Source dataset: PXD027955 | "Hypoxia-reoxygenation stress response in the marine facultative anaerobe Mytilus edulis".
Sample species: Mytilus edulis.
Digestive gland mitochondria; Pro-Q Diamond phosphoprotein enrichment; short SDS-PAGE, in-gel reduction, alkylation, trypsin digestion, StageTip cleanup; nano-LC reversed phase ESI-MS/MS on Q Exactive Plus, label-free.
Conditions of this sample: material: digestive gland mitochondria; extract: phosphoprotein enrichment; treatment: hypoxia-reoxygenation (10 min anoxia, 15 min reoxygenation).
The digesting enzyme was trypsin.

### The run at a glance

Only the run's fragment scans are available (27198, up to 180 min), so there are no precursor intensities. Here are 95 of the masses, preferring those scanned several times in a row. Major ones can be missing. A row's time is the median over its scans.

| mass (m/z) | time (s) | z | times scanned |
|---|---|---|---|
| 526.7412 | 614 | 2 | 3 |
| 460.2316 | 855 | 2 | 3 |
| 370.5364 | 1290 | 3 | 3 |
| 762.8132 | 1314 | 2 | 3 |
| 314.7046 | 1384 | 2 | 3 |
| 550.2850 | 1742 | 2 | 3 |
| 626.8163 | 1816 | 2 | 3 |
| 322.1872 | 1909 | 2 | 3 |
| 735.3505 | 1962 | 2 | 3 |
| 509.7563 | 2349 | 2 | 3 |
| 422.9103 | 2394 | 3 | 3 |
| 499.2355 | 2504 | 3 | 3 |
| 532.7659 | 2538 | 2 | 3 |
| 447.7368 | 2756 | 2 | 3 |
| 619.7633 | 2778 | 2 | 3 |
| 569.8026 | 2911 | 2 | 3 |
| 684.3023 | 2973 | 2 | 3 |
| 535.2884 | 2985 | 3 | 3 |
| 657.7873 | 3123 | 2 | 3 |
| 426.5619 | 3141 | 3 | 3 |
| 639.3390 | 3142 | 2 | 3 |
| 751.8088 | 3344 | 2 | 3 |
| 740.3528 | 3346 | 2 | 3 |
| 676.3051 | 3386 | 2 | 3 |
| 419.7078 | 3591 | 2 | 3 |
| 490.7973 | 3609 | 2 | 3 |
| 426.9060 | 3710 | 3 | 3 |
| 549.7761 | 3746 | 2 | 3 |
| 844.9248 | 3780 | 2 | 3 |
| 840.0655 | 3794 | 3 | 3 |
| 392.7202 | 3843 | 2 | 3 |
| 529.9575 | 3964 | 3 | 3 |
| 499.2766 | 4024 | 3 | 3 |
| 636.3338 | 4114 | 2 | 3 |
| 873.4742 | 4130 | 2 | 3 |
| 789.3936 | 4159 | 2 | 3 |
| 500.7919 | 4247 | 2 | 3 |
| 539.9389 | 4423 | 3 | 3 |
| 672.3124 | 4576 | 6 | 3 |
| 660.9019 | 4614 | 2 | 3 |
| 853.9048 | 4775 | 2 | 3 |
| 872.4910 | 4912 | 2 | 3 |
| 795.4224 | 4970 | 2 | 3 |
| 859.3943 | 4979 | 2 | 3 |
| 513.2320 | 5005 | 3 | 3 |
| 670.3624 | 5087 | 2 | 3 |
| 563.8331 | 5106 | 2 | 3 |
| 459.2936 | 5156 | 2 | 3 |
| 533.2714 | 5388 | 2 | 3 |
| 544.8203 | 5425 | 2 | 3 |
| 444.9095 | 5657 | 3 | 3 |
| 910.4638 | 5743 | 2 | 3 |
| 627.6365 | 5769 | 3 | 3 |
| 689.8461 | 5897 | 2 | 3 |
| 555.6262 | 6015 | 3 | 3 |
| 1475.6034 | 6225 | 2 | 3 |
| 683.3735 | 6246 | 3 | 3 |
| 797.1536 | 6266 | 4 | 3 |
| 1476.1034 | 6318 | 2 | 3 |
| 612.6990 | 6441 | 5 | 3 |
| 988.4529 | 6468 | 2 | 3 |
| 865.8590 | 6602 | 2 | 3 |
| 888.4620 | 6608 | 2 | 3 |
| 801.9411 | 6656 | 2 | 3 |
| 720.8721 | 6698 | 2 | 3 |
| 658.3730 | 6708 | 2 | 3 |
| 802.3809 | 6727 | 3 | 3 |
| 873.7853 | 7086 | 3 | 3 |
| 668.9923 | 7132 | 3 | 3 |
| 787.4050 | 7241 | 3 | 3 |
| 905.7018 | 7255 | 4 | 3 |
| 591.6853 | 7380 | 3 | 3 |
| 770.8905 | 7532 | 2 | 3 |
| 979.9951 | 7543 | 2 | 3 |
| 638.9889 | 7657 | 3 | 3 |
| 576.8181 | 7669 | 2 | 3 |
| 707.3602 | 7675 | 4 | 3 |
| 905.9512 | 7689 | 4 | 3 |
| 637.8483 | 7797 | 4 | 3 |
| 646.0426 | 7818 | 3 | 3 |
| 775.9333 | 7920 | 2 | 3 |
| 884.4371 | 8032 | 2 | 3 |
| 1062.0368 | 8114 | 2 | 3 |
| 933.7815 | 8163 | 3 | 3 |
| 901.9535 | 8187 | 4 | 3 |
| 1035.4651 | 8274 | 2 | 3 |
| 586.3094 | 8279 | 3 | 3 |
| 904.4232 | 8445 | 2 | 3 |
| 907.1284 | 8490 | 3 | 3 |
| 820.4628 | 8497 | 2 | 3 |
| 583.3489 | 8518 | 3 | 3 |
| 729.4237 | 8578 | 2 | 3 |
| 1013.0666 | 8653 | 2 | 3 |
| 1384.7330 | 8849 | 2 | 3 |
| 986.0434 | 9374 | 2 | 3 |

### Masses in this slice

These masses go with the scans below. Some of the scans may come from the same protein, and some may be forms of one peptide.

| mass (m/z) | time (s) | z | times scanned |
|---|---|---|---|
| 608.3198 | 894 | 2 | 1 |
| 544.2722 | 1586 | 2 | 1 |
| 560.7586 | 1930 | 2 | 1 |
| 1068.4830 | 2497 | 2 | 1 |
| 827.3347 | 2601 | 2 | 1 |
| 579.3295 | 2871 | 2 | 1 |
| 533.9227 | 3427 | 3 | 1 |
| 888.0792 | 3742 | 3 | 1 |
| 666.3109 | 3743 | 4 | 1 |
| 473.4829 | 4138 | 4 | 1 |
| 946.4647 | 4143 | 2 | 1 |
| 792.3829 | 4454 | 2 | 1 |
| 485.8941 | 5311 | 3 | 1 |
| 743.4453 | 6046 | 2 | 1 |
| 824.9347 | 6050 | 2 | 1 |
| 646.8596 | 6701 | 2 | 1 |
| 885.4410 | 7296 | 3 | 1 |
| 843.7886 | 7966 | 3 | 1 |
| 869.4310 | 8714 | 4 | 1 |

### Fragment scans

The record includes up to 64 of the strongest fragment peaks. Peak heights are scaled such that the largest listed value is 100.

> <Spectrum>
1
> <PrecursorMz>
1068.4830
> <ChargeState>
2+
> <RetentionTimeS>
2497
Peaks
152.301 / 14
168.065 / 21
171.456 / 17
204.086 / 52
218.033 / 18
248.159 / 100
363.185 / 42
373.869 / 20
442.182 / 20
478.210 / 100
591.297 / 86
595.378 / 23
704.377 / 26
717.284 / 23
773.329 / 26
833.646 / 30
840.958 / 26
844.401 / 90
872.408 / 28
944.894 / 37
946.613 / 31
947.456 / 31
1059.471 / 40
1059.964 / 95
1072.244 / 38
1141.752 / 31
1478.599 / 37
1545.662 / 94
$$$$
Proposed peptide: KGETNKADDDDQDIIDDTK
Confidence: fairly confident
Fragment annotation: 248.16 is y2, 363.19 is y3, 478.21 is y4, 591.30 is y5, 704.38 is y6, 773.33 is b14^2, 844.40 is b8, 944.89 is b17^2, 947.46 is y8, 1059.47 is p-H2O^2, 1059.96 is p-NH3^2, 1478.60 is y13, 1545.66 is b14

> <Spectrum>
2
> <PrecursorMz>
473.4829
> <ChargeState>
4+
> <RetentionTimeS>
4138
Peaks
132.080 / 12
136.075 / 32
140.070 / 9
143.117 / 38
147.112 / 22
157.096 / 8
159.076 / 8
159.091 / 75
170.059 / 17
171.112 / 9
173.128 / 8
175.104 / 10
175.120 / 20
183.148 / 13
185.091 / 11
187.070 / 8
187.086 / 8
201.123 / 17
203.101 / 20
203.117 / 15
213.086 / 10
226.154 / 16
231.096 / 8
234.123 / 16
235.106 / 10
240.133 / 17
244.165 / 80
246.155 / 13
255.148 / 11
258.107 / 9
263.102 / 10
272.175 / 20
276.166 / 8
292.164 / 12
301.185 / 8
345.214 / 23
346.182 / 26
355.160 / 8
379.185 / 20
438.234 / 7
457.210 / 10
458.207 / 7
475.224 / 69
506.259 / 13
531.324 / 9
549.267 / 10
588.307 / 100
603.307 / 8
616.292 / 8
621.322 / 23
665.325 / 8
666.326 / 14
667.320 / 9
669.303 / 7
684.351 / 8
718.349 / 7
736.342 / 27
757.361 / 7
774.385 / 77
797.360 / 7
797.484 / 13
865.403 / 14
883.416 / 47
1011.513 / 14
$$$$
Proposed peptide: TTEKDAAYKFDFETPK
Confidence: confident
Fragment annotation: 136.08 is immonium Y, 147.11 is y1, 175.10 is a2, 185.09 is b2-H2O, 203.10 is b2, 226.15 is y2-H2O, 244.17 is y2, 258.11 is int. DAA, 345.21 is y3, 506.26 is y8^2, 603.31 is y5-H2O, 621.32 is y5, 736.34 is y6, 865.40 is y7-H2O, 883.42 is y7, 1011.51 is y8

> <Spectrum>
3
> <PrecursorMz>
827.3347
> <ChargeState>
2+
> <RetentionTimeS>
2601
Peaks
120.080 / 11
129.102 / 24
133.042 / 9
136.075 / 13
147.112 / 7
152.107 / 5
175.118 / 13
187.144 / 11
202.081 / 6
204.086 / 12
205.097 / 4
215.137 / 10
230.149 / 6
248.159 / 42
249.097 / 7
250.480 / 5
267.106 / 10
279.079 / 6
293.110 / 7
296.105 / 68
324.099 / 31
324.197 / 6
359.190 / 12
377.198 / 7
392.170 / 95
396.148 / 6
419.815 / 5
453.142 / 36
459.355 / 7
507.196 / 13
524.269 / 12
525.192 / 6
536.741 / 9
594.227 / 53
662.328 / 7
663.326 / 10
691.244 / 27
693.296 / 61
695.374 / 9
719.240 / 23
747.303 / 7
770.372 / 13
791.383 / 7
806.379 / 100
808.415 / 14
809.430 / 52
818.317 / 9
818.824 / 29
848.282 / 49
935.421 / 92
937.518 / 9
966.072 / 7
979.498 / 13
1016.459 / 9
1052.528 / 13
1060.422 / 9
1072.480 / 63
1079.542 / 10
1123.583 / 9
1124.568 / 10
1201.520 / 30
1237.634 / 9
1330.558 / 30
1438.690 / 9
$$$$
Proposed peptide: C(+57.02)YEEHEIVSDC(+57.02)GR
Confidence: confident
Fragment annotation: 133.04 is a1, 136.08 is immonium Y, 175.12 is y1, 249.10 is int. EH-H2O, 267.11 is int. EH, 293.11 is int. YE, 296.11 is a2, 324.10 is b2, 392.17 is y3, 396.15 is int. EEH, 453.14 is b3, 507.20 is y4, 525.19 is int. EEHE, 536.74 is y9^2, 594.23 is y5, 691.24 is a5, 693.30 is y6, 719.24 is b5, 806.38 is y7, 818.82 is p-NH3^2, 848.28 is b6, 935.42 is y8, 1072.48 is y9, 1201.52 is y10, 1330.56 is y11

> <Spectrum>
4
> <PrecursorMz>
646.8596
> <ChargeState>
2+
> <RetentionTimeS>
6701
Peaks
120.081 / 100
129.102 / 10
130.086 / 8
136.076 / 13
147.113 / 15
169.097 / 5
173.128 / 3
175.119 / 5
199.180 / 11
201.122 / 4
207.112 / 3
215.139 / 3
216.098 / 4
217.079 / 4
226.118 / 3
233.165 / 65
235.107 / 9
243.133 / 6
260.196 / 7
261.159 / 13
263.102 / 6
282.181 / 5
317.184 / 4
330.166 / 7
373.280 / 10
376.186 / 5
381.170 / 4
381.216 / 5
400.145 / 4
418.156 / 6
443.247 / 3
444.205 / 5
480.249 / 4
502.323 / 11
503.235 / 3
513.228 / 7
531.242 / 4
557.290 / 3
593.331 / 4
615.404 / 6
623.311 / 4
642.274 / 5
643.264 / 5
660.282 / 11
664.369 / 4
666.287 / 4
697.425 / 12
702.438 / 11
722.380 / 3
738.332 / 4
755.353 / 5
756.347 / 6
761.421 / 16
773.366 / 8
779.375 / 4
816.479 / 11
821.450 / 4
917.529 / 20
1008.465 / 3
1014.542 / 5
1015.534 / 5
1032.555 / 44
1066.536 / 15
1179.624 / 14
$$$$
Proposed peptide: LFDTNSLELIK
Confidence: confident
Fragment annotation: 120.08 is immonium F, 129.10 is y1-H2O, 130.09 is y1-NH3, 147.11 is y1, 173.13 is int. SL-CO, 201.12 is int. SL, 215.14 is int. LE-CO, 216.10 is int. TN, 233.17 is a2, 235.11 is int. FD-CO, 243.13 is int. LE, 260.20 is y2, 261.16 is b2, 263.10 is int. FD, 330.17 is int. SLE, 373.28 is y3, 376.19 is b3, 418.16 is int. DTNS, 443.25 is int. SLEL, 444.21 is int. NSLE, 502.32 is y4, 615.40 is y5, 702.44 is y6, 816.48 is y7, 917.53 is y8, 1014.54 is y9-H2O, 1015.53 is y9-NH3, 1032.56 is y9, 1179.62 is y10

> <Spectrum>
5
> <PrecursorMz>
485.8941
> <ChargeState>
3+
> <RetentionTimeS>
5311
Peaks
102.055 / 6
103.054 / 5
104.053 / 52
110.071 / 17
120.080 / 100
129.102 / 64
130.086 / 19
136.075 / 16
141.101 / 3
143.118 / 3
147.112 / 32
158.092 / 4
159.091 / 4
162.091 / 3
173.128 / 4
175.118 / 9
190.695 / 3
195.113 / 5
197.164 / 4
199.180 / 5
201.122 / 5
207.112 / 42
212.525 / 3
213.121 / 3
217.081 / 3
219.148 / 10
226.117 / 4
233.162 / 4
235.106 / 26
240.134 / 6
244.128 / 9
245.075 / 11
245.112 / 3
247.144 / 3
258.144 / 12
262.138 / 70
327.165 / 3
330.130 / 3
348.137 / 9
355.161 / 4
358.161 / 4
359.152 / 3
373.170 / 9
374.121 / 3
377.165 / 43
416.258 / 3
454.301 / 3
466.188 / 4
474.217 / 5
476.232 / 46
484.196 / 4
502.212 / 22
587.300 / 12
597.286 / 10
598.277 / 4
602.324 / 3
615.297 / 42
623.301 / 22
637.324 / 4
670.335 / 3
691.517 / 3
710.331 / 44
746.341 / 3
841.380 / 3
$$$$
Proposed peptide: KEDELMSFVDDK
Confidence: confident
Fragment annotation: 102.06 is immonium E, 104.05 is immonium M, 120.08 is immonium F, 129.10 is y1-H2O, 130.09 is y1-NH3, 147.11 is y1, 207.11 is int. SF-CO, 217.08 is int. ED-CO, 219.15 is int. FV-CO, 235.11 is int. SF, 240.13 is b2-H2O, 244.13 is y2-H2O, 245.08 is int. ED, 245.11 is y2-NH3, 247.14 is int. FV, 258.14 is b2, 262.14 is y2, 330.13 is int. VDD, 355.16 is b3-H2O, 358.16 is int. DEL, 359.15 is y3-H2O, 373.17 is b3, 377.17 is y3, 474.22 is a4, 476.23 is y4, 484.20 is b4-H2O, 502.21 is b4, 587.30 is a5, 597.29 is b5-H2O, 615.30 is b5, 623.30 is y5, 710.33 is y6, 746.34 is b6, 841.38 is y7

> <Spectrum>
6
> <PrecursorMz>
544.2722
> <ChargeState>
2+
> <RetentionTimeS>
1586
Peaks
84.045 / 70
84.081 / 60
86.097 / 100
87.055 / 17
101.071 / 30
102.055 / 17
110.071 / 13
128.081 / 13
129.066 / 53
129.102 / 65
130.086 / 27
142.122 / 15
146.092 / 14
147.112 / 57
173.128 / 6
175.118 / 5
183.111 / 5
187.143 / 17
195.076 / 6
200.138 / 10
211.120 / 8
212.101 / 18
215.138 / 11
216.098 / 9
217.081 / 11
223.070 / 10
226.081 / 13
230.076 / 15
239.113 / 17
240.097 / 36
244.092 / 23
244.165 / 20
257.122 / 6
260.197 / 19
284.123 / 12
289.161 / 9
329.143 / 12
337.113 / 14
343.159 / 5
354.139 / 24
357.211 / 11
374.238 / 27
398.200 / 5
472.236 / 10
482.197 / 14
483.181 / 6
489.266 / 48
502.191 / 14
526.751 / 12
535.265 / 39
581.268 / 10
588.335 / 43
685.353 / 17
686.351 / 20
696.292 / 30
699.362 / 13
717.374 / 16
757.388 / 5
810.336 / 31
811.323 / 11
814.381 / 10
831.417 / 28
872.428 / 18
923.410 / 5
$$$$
Proposed peptide: QQNEVDNLK
Confidence: confident
Fragment annotation: 84.05 is immonium E-H2O, 84.08 is immonium K-NH3, 86.10 is immonium L/I, 87.06 is immonium N, 101.07 is a1, 102.06 is immonium E, 129.10 is y1-H2O, 130.09 is y1-NH3, 147.11 is y1, 216.10 is int. NE-CO, 226.08 is int. NE-H2O, 230.08 is int. DN, 239.11 is b2-H2O, 240.10 is b2-NH3, 244.09 is int. NE, 257.12 is b2, 260.20 is y2, 329.14 is int. VDN, 343.16 is int. NEV, 354.14 is b3-NH3, 357.21 is y3-NH3, 374.24 is y3, 472.24 is y4-NH3, 482.20 is b4-H2O, 483.18 is b4-NH3, 489.27 is y4, 535.27 is p-H2O^2, 581.27 is b5-H2O, 588.34 is y5, 696.29 is b6-H2O, 699.36 is y6-H2O, 717.37 is y6, 810.34 is b7-H2O, 811.32 is b7-NH3, 831.42 is y7, 923.41 is b8-H2O

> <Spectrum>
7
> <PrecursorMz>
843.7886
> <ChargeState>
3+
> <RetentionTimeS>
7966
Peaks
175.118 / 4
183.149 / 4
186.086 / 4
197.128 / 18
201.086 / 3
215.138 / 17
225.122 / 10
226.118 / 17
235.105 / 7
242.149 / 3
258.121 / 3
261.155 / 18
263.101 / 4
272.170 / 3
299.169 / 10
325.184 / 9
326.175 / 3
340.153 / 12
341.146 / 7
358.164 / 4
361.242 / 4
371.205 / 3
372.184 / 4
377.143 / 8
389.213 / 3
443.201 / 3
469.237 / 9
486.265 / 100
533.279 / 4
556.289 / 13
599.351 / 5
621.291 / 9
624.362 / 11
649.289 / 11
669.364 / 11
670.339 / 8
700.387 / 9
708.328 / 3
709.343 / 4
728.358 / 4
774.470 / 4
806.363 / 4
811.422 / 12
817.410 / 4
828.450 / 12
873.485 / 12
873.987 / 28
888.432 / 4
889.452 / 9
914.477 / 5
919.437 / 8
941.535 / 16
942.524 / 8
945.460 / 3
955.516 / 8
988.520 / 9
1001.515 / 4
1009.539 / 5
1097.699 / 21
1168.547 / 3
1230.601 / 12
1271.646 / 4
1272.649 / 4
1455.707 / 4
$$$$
Proposed peptide: LGQWAIGYVTAEGQILQTIPQNK picked at isotope +1
Confidence: confident
Fragment annotation: 186.09 is int. GQ, 197.13 is int. TI-H2O, 201.09 is int. AE, 215.14 is int. TI, 226.12 is int. PQ, 242.15 is int. QI, 258.12 is int. WA, 261.16 is y2, 299.17 is b3, 371.21 is y3-H2O, 372.18 is y3-NH3, 389.21 is y3, 443.20 is int. GQWA, 469.24 is y4-NH3, 486.27 is y4, 556.29 is b5, 599.35 is y5, 669.36 is b6, 700.39 is y6, 811.42 is y7-NH3, 828.45 is y7, 889.45 is b8, 941.54 is y8, 988.52 is b9, 1271.65 is b12-H2O, 1272.65 is b12-H2O isotope

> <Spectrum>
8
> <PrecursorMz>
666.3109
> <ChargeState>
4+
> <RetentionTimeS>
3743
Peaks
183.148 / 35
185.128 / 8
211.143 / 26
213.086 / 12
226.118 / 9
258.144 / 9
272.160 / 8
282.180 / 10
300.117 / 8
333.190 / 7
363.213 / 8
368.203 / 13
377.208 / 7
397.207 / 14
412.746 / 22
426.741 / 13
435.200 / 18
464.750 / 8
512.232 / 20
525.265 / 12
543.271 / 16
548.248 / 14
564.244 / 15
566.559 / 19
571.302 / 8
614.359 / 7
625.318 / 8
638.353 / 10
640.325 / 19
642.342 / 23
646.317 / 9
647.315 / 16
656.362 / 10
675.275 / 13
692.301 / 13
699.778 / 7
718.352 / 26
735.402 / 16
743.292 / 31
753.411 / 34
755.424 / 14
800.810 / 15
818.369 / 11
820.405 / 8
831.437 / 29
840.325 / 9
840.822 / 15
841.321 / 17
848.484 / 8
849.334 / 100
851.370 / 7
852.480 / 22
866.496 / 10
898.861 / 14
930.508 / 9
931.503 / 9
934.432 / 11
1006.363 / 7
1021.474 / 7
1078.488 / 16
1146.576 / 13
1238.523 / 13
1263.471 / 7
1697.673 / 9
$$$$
Proposed peptide: IPLADDKLVPDSC(+57.02)C(+57.02)GSNKQEC(+57.02)QK
Confidence: confident
Fragment annotation: 183.15 is a2, 185.13 is int. LA, 211.14 is b2, 213.09 is int. PD, 258.14 is y2-NH3, 282.18 is int. PLA, 300.12 is int. PDS, 368.20 is b7-H2O^2, 377.21 is b7^2, 397.21 is int. PLAD, 435.20 is y3, 512.23 is int. PLADD, 564.24 is y4, 566.56 is y14^3, 625.32 is b6, 640.33 is int. PLADDK, 675.28 is y5-NH3, 692.30 is y5, 699.78 is y11^2, 735.40 is b7-H2O, 743.29 is y12^2, 753.41 is b7, 800.81 is y13^2, 820.41 is y6, 840.33 is y14-H2O^2, 840.82 is y14-NH3^2, 841.32 is y14-NH3^2 isotope, 848.48 is b8-H2O, 849.33 is y14^2, 866.50 is b8, 898.86 is y15^2, 934.43 is y7, 1021.47 is y8, 1078.49 is y9, 1238.52 is y10, 1697.67 is y14

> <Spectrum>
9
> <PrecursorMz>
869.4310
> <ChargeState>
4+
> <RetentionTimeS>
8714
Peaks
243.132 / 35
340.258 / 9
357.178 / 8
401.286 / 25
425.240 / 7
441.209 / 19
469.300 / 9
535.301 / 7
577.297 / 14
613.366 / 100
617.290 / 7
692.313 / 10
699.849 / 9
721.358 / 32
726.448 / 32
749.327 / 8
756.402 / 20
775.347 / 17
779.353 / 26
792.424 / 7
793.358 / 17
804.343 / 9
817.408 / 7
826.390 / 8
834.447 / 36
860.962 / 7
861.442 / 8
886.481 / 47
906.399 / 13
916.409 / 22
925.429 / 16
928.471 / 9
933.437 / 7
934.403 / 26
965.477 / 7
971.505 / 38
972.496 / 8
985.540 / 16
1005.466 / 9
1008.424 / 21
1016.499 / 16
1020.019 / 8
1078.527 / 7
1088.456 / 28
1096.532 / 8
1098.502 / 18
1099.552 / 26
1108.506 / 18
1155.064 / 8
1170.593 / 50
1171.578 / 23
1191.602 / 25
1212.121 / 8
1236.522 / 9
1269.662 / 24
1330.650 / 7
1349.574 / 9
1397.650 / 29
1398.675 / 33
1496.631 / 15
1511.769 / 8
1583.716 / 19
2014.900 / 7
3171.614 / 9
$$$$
Proposed peptide: TM(+15.99)IGGPYGLGEPEDQSLRDVELDVC(+57.02)IPDILR picked at isotope +1
Confidence: tentative
Fragment annotation: 357.18 is int. GLGE, 401.29 is y3, 613.37 is y5, 617.29 is int. PYGLGE, 726.45 is y6, 775.35 is b8-H2O, 793.36 is b8, 886.48 is y7, 985.54 is y8, 1191.60 is y20^2, 2014.90 is b19-H2O

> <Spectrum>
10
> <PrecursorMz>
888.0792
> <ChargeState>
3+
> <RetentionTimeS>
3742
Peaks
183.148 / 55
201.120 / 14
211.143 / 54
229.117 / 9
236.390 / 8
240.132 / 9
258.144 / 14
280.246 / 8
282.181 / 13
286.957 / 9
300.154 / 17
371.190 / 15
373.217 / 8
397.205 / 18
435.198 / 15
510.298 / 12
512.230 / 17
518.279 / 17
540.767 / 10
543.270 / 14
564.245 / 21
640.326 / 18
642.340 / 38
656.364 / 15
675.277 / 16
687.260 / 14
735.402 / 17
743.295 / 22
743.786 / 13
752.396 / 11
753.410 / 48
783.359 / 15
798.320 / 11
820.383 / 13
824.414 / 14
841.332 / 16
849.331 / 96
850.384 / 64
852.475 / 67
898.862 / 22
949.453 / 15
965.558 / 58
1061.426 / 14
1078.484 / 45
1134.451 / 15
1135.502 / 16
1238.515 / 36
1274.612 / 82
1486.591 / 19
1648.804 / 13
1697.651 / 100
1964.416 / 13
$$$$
Same neutral mass as scan 8, in a different charge state and at about the same time. Recurring here: scan 8's y3, y4, y9, y10, y12^2, y14, y14^2 and y15^2.
Proposed peptide: IPLADDKLVPDSC(+57.02)C(+57.02)GSNKQEC(+57.02)QK
Confidence: confident
Fragment annotation: 183.15 is a2, 211.14 is b2, 258.14 is y2-NH3, 282.18 is int. PLA, 300.15 is int. LAD, 397.21 is int. PLAD, 435.20 is y3, 510.30 is b5, 512.23 is int. PLADD, 564.25 is y4, 640.33 is int. PLADDK, 675.28 is y5-NH3, 735.40 is b7-H2O, 743.30 is y12^2, 753.41 is b7, 820.38 is y6, 849.33 is y14^2, 850.38 is y22^3, 898.86 is y15^2, 965.56 is b9, 1078.48 is y9, 1238.52 is y10, 1697.65 is y14

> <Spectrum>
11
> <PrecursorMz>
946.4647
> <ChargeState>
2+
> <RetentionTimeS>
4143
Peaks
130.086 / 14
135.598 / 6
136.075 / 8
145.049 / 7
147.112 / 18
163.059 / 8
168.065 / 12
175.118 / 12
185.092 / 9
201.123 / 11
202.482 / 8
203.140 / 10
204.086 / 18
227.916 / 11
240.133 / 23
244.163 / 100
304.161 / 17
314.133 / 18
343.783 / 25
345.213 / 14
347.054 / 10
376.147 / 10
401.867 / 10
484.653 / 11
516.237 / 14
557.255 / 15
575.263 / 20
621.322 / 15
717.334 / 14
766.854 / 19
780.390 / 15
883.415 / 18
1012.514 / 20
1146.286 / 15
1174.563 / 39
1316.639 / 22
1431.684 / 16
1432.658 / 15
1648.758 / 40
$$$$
Proposed peptide: TTEKDAAYKFDFETPK picked at isotope +1
Confidence: confident
Fragment annotation: 130.09 is y1-NH3, 136.08 is immonium Y, 147.11 is y1, 185.09 is b2-H2O, 244.16 is y2, 314.13 is b3-H2O, 345.21 is y3, 557.26 is b5-H2O, 575.26 is b5, 621.32 is y5, 717.33 is b7, 780.39 is y13^2, 883.42 is y7, 1174.56 is y9, 1316.64 is y11, 1431.68 is y12

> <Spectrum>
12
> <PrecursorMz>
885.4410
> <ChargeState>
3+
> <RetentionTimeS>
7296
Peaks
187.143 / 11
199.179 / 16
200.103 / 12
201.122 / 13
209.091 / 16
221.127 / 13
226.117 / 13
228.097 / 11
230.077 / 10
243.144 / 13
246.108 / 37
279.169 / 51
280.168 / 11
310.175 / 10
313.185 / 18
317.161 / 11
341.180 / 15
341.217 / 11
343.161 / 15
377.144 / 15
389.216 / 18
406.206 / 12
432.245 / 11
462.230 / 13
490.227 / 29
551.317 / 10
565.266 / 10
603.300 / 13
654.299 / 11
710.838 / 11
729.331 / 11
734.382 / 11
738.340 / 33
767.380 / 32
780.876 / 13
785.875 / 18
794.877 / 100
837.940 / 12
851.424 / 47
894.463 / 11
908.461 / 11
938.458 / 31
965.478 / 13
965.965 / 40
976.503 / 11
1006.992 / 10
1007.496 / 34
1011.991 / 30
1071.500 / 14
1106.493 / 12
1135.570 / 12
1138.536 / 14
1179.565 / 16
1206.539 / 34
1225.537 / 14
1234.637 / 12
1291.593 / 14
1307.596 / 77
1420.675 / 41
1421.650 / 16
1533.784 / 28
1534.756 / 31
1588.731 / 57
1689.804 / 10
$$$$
Proposed peptide: NKYDEEIRENPSLIIDTEGGTFL picked at isotope +1
Confidence: fairly confident
Fragment annotation: 226.12 is b2-NH3, 243.14 is b2, 279.17 is y2, 406.21 is b3, 729.33 is b12-H2O^2, 738.34 is b12^2, 785.88 is b13-H2O^2, 794.88 is b13^2, 851.42 is b14^2, 965.48 is b16^2, 1006.99 is b17-H2O^2, 1007.50 is b17-NH3^2, 1179.57 is b21-NH3^2, 1291.59 is b10

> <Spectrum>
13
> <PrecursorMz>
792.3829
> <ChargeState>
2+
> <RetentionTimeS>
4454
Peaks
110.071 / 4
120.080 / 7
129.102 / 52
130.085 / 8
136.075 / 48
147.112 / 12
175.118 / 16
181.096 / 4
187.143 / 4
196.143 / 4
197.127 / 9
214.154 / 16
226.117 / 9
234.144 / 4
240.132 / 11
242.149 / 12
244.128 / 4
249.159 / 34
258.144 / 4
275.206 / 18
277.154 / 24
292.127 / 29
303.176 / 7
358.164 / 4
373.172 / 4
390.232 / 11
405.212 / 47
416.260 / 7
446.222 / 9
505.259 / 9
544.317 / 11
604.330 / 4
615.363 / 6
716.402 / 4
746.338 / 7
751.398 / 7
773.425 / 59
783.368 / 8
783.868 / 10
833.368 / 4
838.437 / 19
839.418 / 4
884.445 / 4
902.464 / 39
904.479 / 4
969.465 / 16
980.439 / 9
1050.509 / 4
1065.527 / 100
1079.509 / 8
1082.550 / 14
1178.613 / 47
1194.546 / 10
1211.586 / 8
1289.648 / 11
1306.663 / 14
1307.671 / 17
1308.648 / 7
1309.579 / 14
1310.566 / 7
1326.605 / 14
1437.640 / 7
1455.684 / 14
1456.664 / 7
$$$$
Relative to scan 5, the neutral mass is about 128.09 Da heavier. Shared peaks include that scan's b2, b3, b6 and y1. Shifted by that mass: scan 5's y2 to 390.23 (y3 here), y3 to 505.26 (y4 here), y4 to 604.33 (y5 here), y5 to 751.40 (y6 here), y6 to 838.44 (y7 here).
Proposed peptide: KEDELMSFVDDKK
Confidence: confident
Fragment annotation: 120.08 is immonium F, 129.10 is y1-H2O, 130.09 is y1-NH3, 147.11 is y1, 240.13 is b2-H2O, 258.14 is b2, 275.21 is y2, 373.17 is b3, 390.23 is y3, 505.26 is y4, 604.33 is y5, 746.34 is b6, 751.40 is y6, 783.37 is p-H2O^2, 783.87 is p-NH3^2, 833.37 is b7, 838.44 is y7, 969.47 is y8, 980.44 is b8, 1065.53 is y9-NH3, 1079.51 is b9, 1082.55 is y9, 1194.55 is b10, 1211.59 is y10, 1309.58 is b11, 1326.61 is y11, 1437.64 is b12, 1455.68 is y12

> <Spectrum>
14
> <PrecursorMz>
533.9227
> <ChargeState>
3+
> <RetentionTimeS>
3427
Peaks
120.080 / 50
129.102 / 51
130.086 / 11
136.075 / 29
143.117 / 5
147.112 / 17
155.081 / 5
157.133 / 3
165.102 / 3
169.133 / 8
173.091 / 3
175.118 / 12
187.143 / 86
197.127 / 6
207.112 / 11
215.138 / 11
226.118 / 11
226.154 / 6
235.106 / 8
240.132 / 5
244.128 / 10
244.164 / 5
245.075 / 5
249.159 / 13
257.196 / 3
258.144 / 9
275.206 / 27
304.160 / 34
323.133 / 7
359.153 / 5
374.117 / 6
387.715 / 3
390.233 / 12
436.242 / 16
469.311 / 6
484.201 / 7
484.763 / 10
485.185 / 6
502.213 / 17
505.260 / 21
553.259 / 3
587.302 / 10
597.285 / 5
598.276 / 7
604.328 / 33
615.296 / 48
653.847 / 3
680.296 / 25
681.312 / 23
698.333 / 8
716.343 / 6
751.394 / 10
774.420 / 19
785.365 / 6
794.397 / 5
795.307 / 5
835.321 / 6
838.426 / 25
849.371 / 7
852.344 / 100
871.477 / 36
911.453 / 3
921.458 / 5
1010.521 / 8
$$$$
Against scan 13, the neutral mass is about 16.00 Da heavier. The peaks in common include scan 13's b2, y1, y2, y3, y4, y5, y6 and y7. Moved by the same mass: that scan's b7 to 849.37.
Proposed peptide: KEDELM(+15.99)SFVDDKK
Confidence: confident
Fragment annotation: 120.08 is immonium F, 129.10 is y1-H2O, 130.09 is y1-NH3, 147.11 is y1, 240.13 is b2-H2O, 244.13 is y4-H2O^2, 257.20 is y2-H2O, 258.14 is b2, 275.21 is y2, 359.15 is int. DDK, 374.12 is int. EDE, 390.23 is y3, 484.20 is b4-H2O, 485.19 is b4-NH3, 502.21 is b4, 505.26 is y4, 587.30 is y5-NH3, 597.29 is b5-H2O, 598.28 is b5-NH3, 604.33 is y5, 615.30 is b5, 698.33 is b6-CH4SO, 751.39 is y6, 785.37 is b7-CH4SO, 838.43 is y7, 849.37 is b7, 921.46 is y8-CH4SO

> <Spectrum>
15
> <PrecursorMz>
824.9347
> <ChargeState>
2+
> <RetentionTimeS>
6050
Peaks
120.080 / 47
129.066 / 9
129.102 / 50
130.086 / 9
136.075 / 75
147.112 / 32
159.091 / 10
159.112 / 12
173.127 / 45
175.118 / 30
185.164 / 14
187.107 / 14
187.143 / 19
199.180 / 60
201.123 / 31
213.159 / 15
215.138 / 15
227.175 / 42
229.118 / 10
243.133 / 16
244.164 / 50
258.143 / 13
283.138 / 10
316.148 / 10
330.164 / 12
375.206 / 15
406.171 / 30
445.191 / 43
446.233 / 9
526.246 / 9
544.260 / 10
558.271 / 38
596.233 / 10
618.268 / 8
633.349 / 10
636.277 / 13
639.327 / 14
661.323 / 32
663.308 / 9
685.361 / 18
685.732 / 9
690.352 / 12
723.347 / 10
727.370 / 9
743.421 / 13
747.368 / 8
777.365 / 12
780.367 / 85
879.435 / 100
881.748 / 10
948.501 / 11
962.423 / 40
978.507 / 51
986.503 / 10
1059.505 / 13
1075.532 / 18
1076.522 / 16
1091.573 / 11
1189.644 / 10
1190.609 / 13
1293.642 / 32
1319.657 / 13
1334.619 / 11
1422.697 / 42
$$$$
Proposed peptide: ILESDLVVGGYQMPK
Confidence: confident
Fragment annotation: 129.10 is y1-H2O, 130.09 is y1-NH3, 136.08 is immonium Y, 147.11 is y1, 185.16 is int. LV-CO, 199.18 is a2, 201.12 is int. DL-CO, 213.16 is int. LV, 215.14 is int. LE-CO, 227.18 is b2, 229.12 is int. DL, 243.13 is int. LE, 244.16 is y2, 316.15 is int. SDL, 330.16 is int. LES, 375.21 is y3, 406.17 is int. GGYQ, 445.19 is int. LESD, 558.27 is b5, 723.35 is y6, 780.37 is y7, 879.44 is y8, 978.51 is y9, 1091.57 is y10, 1293.64 is y12, 1422.70 is y13

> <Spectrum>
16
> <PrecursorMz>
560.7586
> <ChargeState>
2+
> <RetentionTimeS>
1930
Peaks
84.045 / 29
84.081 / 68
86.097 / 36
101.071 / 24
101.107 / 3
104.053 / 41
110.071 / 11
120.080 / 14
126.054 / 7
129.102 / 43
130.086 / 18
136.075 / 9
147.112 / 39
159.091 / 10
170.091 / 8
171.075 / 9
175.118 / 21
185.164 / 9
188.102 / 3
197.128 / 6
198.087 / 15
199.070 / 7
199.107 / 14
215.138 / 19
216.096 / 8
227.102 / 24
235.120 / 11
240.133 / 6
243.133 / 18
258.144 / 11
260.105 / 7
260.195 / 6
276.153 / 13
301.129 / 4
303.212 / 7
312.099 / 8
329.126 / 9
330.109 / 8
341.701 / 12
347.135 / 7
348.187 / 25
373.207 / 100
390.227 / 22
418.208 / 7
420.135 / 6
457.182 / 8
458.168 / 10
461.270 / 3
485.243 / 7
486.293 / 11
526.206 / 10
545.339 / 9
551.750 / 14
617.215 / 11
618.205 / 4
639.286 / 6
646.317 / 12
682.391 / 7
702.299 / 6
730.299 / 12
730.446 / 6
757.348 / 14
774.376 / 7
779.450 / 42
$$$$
Proposed peptide: QSMQC(+57.02)IPEK
Confidence: confident
Fragment annotation: 84.05 is immonium E-H2O, 84.08 is immonium K-NH3, 86.10 is immonium L/I, 101.07 is a1, 101.11 is immonium K, 104.05 is immonium M, 129.10 is y1-H2O, 130.09 is y1-NH3, 147.11 is y1, 188.10 is a2, 198.09 is b2-H2O, 199.07 is b2-NH3, 199.11 is int. PE-CO, 216.10 is b2, 227.10 is int. PE, 258.14 is y2-H2O, 260.11 is int. MQ, 276.15 is y2, 329.13 is b3-H2O, 330.11 is b3-NH3, 347.14 is b3, 373.21 is y3, 420.14 is int. MQC(+57.02), 457.18 is b4-H2O, 458.17 is b4-NH3, 486.29 is y4, 551.75 is p-H2O^2, 617.22 is b5-H2O, 618.21 is b5-NH3, 646.32 is y5, 730.30 is b6-H2O, 757.35 is y6-NH3, 774.38 is y6

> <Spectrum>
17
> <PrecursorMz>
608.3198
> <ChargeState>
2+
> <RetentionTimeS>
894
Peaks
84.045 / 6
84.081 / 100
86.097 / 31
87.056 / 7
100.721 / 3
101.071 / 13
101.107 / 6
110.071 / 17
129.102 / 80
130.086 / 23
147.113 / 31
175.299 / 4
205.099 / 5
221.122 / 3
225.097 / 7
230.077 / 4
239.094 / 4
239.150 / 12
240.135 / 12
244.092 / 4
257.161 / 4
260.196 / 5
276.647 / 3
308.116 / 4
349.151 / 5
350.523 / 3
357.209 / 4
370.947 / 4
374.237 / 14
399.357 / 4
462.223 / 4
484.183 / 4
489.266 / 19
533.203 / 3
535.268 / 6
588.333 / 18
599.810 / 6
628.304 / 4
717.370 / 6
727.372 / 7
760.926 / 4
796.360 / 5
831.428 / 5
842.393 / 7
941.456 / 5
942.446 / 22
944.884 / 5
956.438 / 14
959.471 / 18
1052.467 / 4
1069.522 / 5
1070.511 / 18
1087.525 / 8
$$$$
Compared with scan 6, this peptide measures about 128.10 Da heavier. The peaks in common include scan 6's y1, y2, y3, y4, y5, y6 and y7.
Proposed peptide: KQQNEVDNLK
Confidence: confident
Fragment annotation: 84.05 is immonium E-H2O, 84.08 is immonium K-NH3, 86.10 is immonium L/I, 87.06 is immonium N, 101.07 is immonium Q, 101.11 is a1, 129.10 is y1-H2O, 130.09 is y1-NH3, 147.11 is y1, 230.08 is int. DN, 239.15 is b2-H2O, 240.14 is b2-NH3, 244.09 is int. NE, 257.16 is b2, 260.20 is y2, 357.21 is y3-NH3, 374.24 is y3, 489.27 is y4, 535.27 is b9^2, 588.33 is y5, 599.81 is p-NH3^2, 628.30 is b5, 717.37 is y6, 727.37 is b6, 831.43 is y7, 842.39 is b7, 941.46 is y8-H2O, 942.45 is y8-NH3, 956.44 is b8, 959.47 is y8, 1069.52 is b9, 1070.51 is y9-NH3, 1087.53 is y9

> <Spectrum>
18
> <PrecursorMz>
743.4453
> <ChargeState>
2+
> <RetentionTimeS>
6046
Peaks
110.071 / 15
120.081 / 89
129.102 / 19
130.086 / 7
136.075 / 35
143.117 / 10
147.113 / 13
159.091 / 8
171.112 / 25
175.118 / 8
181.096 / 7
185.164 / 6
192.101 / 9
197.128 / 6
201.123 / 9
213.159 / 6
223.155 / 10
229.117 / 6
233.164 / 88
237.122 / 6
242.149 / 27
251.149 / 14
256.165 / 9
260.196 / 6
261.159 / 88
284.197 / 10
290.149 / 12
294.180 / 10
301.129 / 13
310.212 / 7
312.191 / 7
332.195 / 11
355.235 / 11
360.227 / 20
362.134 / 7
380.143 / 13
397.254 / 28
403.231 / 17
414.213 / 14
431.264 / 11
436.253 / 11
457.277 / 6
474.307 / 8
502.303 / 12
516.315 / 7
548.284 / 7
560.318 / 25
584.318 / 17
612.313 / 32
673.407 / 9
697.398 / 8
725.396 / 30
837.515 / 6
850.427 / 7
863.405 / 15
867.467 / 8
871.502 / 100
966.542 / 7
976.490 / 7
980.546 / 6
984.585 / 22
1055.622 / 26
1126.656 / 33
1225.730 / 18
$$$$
Proposed peptide: FLVAALPTIYHIK
Confidence: confident
Fragment annotation: 110.07 is immonium H, 120.08 is immonium F, 129.10 is y1-H2O, 130.09 is y1-NH3, 136.08 is immonium Y, 143.12 is int. VA-CO, 147.11 is y1, 171.11 is int. VA, 185.16 is int. LV-CO, 213.16 is int. LV, 223.16 is int. HI-CO, 233.16 is a2, 242.15 is int. VAA, 251.15 is int. HI, 256.17 is int. AAL, 260.20 is y2, 261.16 is b2, 284.20 is int. LVA, 294.18 is int. LPT-H2O, 301.13 is int. YH, 312.19 is int. LPT, 355.24 is int. LVAA, 360.23 is b3, 397.25 is y3, 414.21 is int. IYH, 431.26 is b4, 436.25 is y7^2, 474.31 is a5, 502.30 is b5, 560.32 is y4, 612.31 is int. PTIYH, 673.41 is y5, 725.40 is int. PTIYHI, 871.50 is y7, 984.59 is y8, 1055.62 is y9, 1126.66 is y10, 1225.73 is y11

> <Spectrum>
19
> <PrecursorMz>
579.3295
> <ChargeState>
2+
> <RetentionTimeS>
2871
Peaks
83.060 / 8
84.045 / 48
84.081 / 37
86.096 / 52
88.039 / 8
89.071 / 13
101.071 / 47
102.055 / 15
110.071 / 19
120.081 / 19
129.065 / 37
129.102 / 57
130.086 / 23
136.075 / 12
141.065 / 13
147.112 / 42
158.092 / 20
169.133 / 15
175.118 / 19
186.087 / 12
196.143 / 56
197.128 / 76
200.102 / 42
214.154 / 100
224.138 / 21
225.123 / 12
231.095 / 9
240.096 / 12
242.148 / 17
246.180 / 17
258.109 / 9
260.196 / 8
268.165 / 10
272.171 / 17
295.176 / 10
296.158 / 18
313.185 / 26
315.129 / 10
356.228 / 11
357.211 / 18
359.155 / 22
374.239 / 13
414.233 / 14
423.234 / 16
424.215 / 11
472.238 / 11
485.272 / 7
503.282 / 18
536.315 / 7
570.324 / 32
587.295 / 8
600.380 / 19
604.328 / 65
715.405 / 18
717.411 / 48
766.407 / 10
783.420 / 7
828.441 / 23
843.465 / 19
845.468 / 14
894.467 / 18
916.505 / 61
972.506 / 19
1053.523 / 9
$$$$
Proposed peptide: QIAQITEQVK
Confidence: confident
Fragment annotation: 84.05 is immonium E-H2O, 84.08 is immonium K-NH3, 86.10 is immonium L/I, 101.07 is a1, 102.06 is immonium E, 129.10 is y1-H2O, 130.09 is y1-NH3, 147.11 is y1, 200.10 is int. AQ, 214.15 is a2, 224.14 is b2-H2O, 225.12 is b2-NH3, 231.10 is int. TE, 240.10 is int. EQ-H2O, 242.15 is b2, 246.18 is y2, 258.11 is int. EQ, 295.18 is b3-H2O, 296.16 is b3-NH3, 313.19 is b3, 356.23 is y3-H2O, 357.21 is y3-NH3, 359.16 is int. TEQ, 374.24 is y3, 414.23 is y7-H2O^2, 423.23 is y7^2, 424.22 is b4-NH3, 472.24 is int. QITE, 485.27 is y4-H2O, 503.28 is y4, 536.32 is b5-H2O, 570.32 is p-H2O^2, 587.30 is y5-NH3, 604.33 is y5, 717.41 is y6, 766.41 is b7-H2O, 828.44 is y7-NH3, 845.47 is y7, 894.47 is b8-H2O, 916.51 is y8

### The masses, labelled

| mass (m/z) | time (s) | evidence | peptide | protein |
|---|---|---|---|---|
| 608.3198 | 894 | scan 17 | KQQNEVDNLK | UspA domain-containing protein (A0A8S3UH44) |
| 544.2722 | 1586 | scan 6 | QQNEVDNLK | UspA domain-containing protein (A0A8S3UH44) |
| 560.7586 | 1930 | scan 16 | QSMQC(+57.02)IPEK | Amine oxidase (A0A8S3TAR4) |
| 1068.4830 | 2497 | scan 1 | KGETNKADDDDQDIIDDTK | Thioredoxin-related transmembrane protein 1,Thioredoxin-related transmembrane protein 4 (A0A8S3VL69) |
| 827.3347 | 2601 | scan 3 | C(+57.02)YEEHEIVSDC(+57.02)GR | COX assembly mitochondrial protein (A0A8S3PNI6) |
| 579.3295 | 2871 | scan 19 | QIAQITEQVK | UspA domain-containing protein (A0A8S3UH44) |
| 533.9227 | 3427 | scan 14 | KEDELM(+15.99)SFVDDKK | Thioredoxin-related transmembrane protein 1,Thioredoxin-related transmembrane protein 4 (A0A8S3VL69) |
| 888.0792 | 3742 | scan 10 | IPLADDKLVPDSC(+57.02)C(+57.02)GSNKQEC(+57.02)QK | Tetraspanin (A0A8S3UZA6) |
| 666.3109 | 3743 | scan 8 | IPLADDKLVPDSC(+57.02)C(+57.02)GSNKQEC(+57.02)QK | Tetraspanin (A0A8S3UZA6) |
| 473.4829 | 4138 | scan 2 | TTEKDAAYKFDFETPK | Amine oxidase (A0A8S3TAR4) |
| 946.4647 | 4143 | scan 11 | TTEKDAAYKFDFETPK picked at isotope +1 | Amine oxidase (A0A8S3TAR4) |
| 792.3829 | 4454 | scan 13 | KEDELMSFVDDKK | Thioredoxin-related transmembrane protein 1,Thioredoxin-related transmembrane protein 4 (A0A8S3VL69) |
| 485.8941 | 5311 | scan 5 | KEDELMSFVDDK | Thioredoxin-related transmembrane protein 1,Thioredoxin-related transmembrane protein 4 (A0A8S3VL69) |
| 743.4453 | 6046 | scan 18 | FLVAALPTIYHIK | Thioredoxin-related transmembrane protein 1,Thioredoxin-related transmembrane protein 4 (A0A8S3VL69) |
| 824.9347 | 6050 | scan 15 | ILESDLVVGGYQMPK | Cytochrome P450 (A0A8S3VK68) |
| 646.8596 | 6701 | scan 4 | LFDTNSLELIK | Eukaryotic translation initiation factor 3 subunit I (A0A8S3RJH3) |
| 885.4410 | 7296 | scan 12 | NKYDEEIRENPSLIIDTEGGTFL picked at isotope +1 | Amine oxidase (A0A8S3TAR4) |
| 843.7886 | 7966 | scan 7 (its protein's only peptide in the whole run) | LGQWAIGYVTAEGQILQTIPQNK picked at isotope +1 | E3 ubiquitin-protein ligase CBL (A0A8S3QJ78) (rests on one peptide) |
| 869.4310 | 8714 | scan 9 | TM(+15.99)IGGPYGLGEPEDQSLRDVELDVC(+57.02)IPDILR picked at isotope +1 (uncertain) | COX assembly mitochondrial protein (A0A8S3PNI6), if the peptide is right |

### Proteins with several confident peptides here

- Scans 1, 5, 13, 14 and 18: 4 peptides of Thioredoxin-related transmembrane protein 1,Thioredoxin-related transmembrane protein 4 (MEDL_69172, A0A8S3VL69). These scans cover residues 64-76, 88-100 and 192-210 of its 254 residues.
- Scans 2, 11, 12 and 16: 3 peptides of Amine oxidase (MEDL_41478, A0A8S3TAR4). These scans cover residues 452-467 and 632-663 of its 663 residues.
- Scans 6, 17 and 19: 3 peptides of UspA domain-containing protein (MEDL_52804, A0A8S3UH44). These scans cover residues 86-105 of its 170 residues.